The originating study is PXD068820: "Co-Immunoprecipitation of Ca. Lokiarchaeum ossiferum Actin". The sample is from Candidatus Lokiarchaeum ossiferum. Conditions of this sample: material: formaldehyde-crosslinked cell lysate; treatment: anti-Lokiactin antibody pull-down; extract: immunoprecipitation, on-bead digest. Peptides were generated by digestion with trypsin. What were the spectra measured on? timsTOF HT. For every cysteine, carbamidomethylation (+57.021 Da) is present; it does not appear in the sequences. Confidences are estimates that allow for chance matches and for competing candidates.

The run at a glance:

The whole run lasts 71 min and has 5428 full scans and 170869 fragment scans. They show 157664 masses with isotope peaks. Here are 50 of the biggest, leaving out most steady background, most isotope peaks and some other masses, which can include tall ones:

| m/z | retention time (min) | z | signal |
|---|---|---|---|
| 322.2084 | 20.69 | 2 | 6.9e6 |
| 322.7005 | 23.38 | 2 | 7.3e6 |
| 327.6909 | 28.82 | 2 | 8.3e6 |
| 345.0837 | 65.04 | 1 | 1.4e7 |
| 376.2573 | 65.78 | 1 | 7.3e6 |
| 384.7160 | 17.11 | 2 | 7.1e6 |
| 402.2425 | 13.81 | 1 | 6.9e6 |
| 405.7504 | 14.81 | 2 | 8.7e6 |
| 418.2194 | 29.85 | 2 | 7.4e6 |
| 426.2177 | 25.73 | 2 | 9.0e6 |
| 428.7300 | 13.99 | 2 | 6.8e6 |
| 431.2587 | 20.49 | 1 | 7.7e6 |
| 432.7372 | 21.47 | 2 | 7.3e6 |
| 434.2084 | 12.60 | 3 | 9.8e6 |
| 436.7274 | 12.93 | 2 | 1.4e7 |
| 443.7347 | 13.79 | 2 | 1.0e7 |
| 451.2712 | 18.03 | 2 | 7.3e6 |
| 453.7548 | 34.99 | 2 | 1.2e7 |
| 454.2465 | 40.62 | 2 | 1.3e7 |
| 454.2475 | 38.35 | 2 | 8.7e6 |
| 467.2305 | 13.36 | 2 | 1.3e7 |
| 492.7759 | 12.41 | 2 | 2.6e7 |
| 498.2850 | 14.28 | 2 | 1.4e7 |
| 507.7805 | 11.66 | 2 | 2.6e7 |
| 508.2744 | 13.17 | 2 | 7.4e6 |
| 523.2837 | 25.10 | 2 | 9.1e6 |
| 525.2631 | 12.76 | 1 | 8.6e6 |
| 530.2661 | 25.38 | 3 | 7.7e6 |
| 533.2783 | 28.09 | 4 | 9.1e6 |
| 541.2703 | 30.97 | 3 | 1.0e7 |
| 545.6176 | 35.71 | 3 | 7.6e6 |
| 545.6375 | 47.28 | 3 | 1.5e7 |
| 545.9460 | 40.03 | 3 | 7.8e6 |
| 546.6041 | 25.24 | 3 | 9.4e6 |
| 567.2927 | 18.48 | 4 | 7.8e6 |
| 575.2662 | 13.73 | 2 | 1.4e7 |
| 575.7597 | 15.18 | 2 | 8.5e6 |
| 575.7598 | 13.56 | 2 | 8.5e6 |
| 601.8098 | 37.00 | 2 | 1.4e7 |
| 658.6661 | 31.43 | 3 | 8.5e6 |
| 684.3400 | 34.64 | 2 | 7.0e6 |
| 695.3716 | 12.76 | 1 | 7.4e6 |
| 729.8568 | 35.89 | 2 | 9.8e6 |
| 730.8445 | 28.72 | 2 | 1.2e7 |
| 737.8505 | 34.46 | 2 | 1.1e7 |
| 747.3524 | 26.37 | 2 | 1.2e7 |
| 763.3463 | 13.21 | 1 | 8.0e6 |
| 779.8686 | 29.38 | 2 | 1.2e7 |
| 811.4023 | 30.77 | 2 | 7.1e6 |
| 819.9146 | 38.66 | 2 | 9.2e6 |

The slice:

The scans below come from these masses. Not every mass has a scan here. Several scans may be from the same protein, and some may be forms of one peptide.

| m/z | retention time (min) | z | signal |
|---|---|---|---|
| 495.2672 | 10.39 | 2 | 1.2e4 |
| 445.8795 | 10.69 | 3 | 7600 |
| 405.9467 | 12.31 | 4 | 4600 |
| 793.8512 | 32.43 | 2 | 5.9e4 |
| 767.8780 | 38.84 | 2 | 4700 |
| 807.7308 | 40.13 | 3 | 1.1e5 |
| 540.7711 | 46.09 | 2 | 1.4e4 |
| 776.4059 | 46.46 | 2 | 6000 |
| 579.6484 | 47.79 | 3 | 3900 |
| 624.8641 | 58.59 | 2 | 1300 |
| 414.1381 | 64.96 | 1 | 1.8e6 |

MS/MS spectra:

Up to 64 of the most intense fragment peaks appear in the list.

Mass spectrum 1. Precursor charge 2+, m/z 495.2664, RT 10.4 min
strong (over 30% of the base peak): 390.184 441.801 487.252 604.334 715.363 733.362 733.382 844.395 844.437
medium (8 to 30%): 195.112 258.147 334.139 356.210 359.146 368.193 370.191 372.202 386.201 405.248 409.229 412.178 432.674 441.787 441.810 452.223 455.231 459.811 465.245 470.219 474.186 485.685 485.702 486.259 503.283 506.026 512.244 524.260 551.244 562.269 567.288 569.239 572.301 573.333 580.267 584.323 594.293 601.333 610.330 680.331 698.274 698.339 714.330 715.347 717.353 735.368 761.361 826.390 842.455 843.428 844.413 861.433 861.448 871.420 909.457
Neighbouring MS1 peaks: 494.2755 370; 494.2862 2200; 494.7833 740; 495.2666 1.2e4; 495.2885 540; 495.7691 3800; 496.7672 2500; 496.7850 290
Plausible peptides:
1) KQETIDQK	confident
From: Uncharacterized protein (NEF87_003829, A0ABY6HVL2)
Labelled peaks: y2-NH3 (258.147), b3-H2O (368.193), b3 (386.201), b4-NH3 (470.219), parent-H2O²⁺ (486.259), b4 (487.252), y4 (503.283), y5 (604.334), b6-NH3 (698.339), b6 (715.363), y6 (733.382), b7-NH3 (826.390), b7 (843.428), y7-NH3 (844.413), y7 (861.433)

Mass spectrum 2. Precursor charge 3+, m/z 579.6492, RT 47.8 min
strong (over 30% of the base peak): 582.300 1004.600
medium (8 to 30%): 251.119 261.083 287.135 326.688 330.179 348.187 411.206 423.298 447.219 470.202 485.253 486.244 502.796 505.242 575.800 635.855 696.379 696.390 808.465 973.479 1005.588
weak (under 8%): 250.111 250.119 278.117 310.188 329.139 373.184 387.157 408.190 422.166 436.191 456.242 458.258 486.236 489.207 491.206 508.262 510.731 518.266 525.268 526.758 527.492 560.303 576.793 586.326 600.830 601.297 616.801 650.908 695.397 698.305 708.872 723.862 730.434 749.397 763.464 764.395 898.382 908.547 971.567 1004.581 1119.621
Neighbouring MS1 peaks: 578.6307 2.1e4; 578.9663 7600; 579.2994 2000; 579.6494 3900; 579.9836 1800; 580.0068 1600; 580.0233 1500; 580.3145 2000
Plausible peptides:
1) NYINLDPVIIPHSGGK	confident
From: 30S ribosomal protein S7 (NEF87_001569, A0ABY6HS41)
Labelled peaks: a2 (250.119), b2-NH3 (261.083), b2 (278.117), y4-H2O (330.179), y4 (348.187), b3-H2O (373.184), int. PVII (423.298), y5 (485.253), y10²⁺ (502.796), b4 (505.242), y11²⁺ (560.303), y6 (582.300), b5-NH3 (601.297), y7 (695.397), y8 (808.465), y10 (1004.581), y11 (1119.621)

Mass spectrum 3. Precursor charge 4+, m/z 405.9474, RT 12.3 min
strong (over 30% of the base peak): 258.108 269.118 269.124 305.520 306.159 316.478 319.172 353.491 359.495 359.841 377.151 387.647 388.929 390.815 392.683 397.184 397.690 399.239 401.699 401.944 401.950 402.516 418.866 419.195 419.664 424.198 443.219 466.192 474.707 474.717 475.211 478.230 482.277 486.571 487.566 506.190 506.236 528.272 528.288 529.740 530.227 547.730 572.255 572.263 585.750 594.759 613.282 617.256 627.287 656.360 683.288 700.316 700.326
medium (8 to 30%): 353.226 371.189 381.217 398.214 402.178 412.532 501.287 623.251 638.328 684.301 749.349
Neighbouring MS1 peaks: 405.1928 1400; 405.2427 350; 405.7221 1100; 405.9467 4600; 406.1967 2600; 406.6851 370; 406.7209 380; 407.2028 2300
Plausible peptides:
1) ERIEQQHQEHMR	confident
From: Uncharacterized protein (NEF87_003829, A0ABY6HVL2)
Labelled peaks: b2-NH3 (269.124), y2 (306.159), b3-H2O (381.217), b3 (399.239), y6²⁺ (419.195), y3 (443.219), y7-NH3²⁺ (474.707), b4 (528.272), y4 (572.263), b5-H2O (638.328), y5-NH3 (683.288), y5 (700.316)

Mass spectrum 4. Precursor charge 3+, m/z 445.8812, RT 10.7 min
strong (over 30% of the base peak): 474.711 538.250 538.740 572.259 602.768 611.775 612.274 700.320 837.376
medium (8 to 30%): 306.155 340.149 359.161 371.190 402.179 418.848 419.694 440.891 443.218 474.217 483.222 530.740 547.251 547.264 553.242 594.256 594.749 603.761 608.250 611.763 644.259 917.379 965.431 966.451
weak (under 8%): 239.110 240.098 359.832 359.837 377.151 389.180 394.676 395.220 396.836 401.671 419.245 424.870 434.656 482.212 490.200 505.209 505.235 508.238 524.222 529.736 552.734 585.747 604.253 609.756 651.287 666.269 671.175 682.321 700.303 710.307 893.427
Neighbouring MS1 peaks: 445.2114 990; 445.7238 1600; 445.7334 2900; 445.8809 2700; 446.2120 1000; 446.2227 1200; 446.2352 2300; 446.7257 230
Compared with scan 3, this peptide measures about 285.14 Da lighter. Recurring here: scan 3's y2, y3, y4 and y5.
Plausible peptides:
1) IEQQHQEHMR	confident
From: Uncharacterized protein (NEF87_003829, A0ABY6HVL2)
Labelled peaks: y2 (306.155), b3 (371.190), y3 (443.218), y7-H2O²⁺ (474.217), y7-NH3²⁺ (474.711), y7²⁺ (483.222), y8-H2O²⁺ (538.250), y8-NH3²⁺ (538.740), y8²⁺ (547.251), y4 (572.259), y9-H2O²⁺ (602.768), y9²⁺ (611.775), y9²⁺ 13C (612.274), y5-H2O (682.321), y5 (700.320), y6 (837.376), b7 (893.427), y7 (965.431)

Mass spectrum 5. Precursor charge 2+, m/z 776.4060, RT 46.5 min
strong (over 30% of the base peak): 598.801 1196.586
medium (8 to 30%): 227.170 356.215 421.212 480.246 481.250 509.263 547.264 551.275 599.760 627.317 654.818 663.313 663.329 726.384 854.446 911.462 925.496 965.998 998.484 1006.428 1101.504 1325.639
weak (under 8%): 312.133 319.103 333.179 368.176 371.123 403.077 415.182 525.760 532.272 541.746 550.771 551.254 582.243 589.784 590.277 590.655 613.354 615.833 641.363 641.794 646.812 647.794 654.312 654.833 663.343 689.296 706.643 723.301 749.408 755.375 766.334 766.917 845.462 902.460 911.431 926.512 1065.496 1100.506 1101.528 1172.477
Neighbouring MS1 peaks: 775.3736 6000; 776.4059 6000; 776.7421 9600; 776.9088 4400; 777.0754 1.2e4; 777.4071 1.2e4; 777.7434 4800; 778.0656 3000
Plausible peptides:
1) LIEPTSGQVFFEGK	confident
From: Trehalose/maltose import ATP-binding protein MalK (NEF87_002474, A0ABY6HUG6)
Labelled peaks: y3 (333.179), b3 (356.215), int. EPTS (415.182), y4 (480.246), y11-NH3²⁺ (590.277), y11²⁺ (598.801), a6 (613.354), y5 (627.317), b6 (641.363), y12-H2O²⁺ (654.312), y12-NH3²⁺ (654.818), y12²⁺ (663.329), y6 (726.384), y7 (854.446), y8 (911.462), b9 (925.496), y9 (998.484), y11 (1196.586), y12 (1325.639)

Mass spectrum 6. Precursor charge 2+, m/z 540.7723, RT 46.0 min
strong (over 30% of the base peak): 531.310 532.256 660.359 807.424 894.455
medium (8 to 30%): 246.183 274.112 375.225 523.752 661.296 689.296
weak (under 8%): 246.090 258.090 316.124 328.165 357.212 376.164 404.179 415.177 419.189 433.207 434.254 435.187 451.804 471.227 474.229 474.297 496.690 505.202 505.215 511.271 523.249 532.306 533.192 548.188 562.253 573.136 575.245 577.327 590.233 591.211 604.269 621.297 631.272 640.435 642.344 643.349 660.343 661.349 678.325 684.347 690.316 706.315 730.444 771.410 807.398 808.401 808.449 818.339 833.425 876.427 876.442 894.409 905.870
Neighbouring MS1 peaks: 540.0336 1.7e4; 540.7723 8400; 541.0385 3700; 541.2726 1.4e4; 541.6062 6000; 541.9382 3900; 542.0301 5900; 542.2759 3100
Plausible peptides:
1) WSFEGVEVK	confident
From: 30S ribosomal protein S7 (NEF87_001569, A0ABY6HS41)
Labelled peaks: y2 (246.183), y3-H2O (357.212), y3 (375.225), int. FEGV (433.207), y4 (474.297), y5 (531.310), parent-NH3²⁺ (532.256), y6-H2O (642.344), y6 (660.359), a6 (678.325), b6 (706.315), y7 (807.424), y8-H2O (876.442), y8 (894.455)

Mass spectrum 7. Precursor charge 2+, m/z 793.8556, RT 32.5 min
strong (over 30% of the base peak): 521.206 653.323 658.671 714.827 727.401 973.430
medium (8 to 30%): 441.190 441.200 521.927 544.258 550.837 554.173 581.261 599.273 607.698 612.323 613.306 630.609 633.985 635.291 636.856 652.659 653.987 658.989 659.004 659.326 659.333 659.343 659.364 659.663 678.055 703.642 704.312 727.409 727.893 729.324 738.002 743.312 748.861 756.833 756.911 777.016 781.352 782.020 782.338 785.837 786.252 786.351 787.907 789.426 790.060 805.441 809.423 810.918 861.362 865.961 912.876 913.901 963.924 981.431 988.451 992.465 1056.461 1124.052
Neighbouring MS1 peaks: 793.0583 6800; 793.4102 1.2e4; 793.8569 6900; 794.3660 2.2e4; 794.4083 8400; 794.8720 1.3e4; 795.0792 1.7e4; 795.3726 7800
Plausible peptides:
1) GTPDEVFDNPPNER	fairly confident
From: Trehalose/maltose import ATP-binding protein MalK (NEF87_002474, A0ABY6HUG6)
Labelled peaks: y9²⁺ (544.258), b6-H2O (581.261), b6 (599.273), y12²⁺ (714.827), y13-NH3²⁺ (756.833), b8 (861.362), y8 (988.451)

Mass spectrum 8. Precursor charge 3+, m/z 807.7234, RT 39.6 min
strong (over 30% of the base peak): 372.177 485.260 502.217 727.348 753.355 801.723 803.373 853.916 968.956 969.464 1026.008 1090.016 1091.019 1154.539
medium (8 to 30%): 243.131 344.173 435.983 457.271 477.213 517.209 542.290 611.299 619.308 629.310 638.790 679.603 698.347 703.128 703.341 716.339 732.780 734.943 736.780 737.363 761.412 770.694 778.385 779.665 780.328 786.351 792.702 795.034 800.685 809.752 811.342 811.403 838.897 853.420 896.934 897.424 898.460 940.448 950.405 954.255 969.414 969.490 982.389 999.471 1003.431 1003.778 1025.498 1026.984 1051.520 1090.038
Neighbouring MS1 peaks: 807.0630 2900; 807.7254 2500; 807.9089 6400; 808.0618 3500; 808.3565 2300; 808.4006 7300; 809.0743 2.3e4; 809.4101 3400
Plausible peptides: no peptide assigned

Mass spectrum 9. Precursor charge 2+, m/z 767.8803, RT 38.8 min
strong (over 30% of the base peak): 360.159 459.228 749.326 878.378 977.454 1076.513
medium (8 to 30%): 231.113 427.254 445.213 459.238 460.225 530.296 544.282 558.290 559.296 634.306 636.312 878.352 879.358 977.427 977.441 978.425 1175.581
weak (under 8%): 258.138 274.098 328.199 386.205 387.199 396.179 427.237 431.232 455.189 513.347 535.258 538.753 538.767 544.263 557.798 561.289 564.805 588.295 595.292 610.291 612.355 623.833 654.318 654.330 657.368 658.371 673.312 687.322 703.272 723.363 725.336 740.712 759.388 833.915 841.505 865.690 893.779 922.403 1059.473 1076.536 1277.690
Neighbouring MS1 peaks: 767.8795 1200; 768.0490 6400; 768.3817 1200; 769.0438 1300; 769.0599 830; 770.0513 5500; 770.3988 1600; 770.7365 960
Plausible peptides:
1) IDMVVVEDTEEQK	fairly confident
From: 30S ribosomal protein S7 (NEF87_001569, A0ABY6HS41)
Labelled peaks: b3 (360.159), y3-H2O (386.205), int. VVVE (427.254), a4 (431.232), int. DMVV (445.213), b4 (459.228), y9²⁺ (538.753), b5 (558.290), y10²⁺ (588.295), y5 (634.306), b6 (657.368), y6 (749.326), y7 (878.378), y8 (977.441), y9-NH3 (1059.473), y9 (1076.513), y10 (1175.581)

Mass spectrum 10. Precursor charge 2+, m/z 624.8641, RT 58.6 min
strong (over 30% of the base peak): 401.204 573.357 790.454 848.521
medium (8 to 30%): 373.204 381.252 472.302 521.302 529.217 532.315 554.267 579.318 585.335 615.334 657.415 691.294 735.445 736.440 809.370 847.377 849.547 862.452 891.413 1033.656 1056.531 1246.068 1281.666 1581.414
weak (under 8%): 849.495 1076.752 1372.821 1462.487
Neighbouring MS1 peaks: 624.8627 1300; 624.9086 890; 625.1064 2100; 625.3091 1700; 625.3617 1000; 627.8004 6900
Plausible peptides:
1) SEAILTLGFLGK	fairly confident
From: HEAT repeat domain-containing protein (NEF87_002451, A0ABY6HRN5)
Labelled peaks: b4 (401.204), y9-H2O²⁺ (472.302), y5 (521.302), b6 (615.334), y7 (735.445), y8 (848.521)

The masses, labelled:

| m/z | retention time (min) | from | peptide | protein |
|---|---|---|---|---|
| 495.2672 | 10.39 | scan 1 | KQETIDQK | Uncharacterized protein (A0ABY6HVL2) |
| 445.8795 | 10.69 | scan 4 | IEQQHQEHMR | Uncharacterized protein (A0ABY6HVL2) |
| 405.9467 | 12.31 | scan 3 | ERIEQQHQEHMR | Uncharacterized protein (A0ABY6HVL2) |
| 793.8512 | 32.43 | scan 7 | GTPDEVFDNPPNER | Trehalose/maltose import ATP-binding protein MalK (A0ABY6HUG6) |
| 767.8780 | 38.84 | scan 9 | IDMVVVEDTEEQK | 30S ribosomal protein S7 (A0ABY6HS41) |
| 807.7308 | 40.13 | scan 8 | not assigned | - |
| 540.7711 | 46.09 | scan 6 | WSFEGVEVK | 30S ribosomal protein S7 (A0ABY6HS41) |
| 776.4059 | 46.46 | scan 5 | LIEPTSGQVFFEGK | Trehalose/maltose import ATP-binding protein MalK (A0ABY6HUG6) |
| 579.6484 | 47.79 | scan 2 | NYINLDPVIIPHSGGK | 30S ribosomal protein S7 (A0ABY6HS41) |
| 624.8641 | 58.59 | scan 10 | SEAILTLGFLGK | HEAT repeat domain-containing protein (A0ABY6HRN5) |
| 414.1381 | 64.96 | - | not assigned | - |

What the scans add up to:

- Scans 1, 3 and 4: 3 peptides of Uncharacterized protein (NEF87_003829, A0ABY6HVL2). These scans cover residues 492-503 and 531-538 of its 648 residues.
- Scans 2, 6 and 9: 3 peptides of 30S ribosomal protein S7 (NEF87_001569, A0ABY6HS41). These scans cover residues 30-42, 57-65 and 71-86 of its 248 residues.
- Scans 5 and 7: 2 peptides of Trehalose/maltose import ATP-binding protein MalK (NEF87_002474, A0ABY6HUG6). These scans cover residues 68-81 and 237-250 of its 262 residues.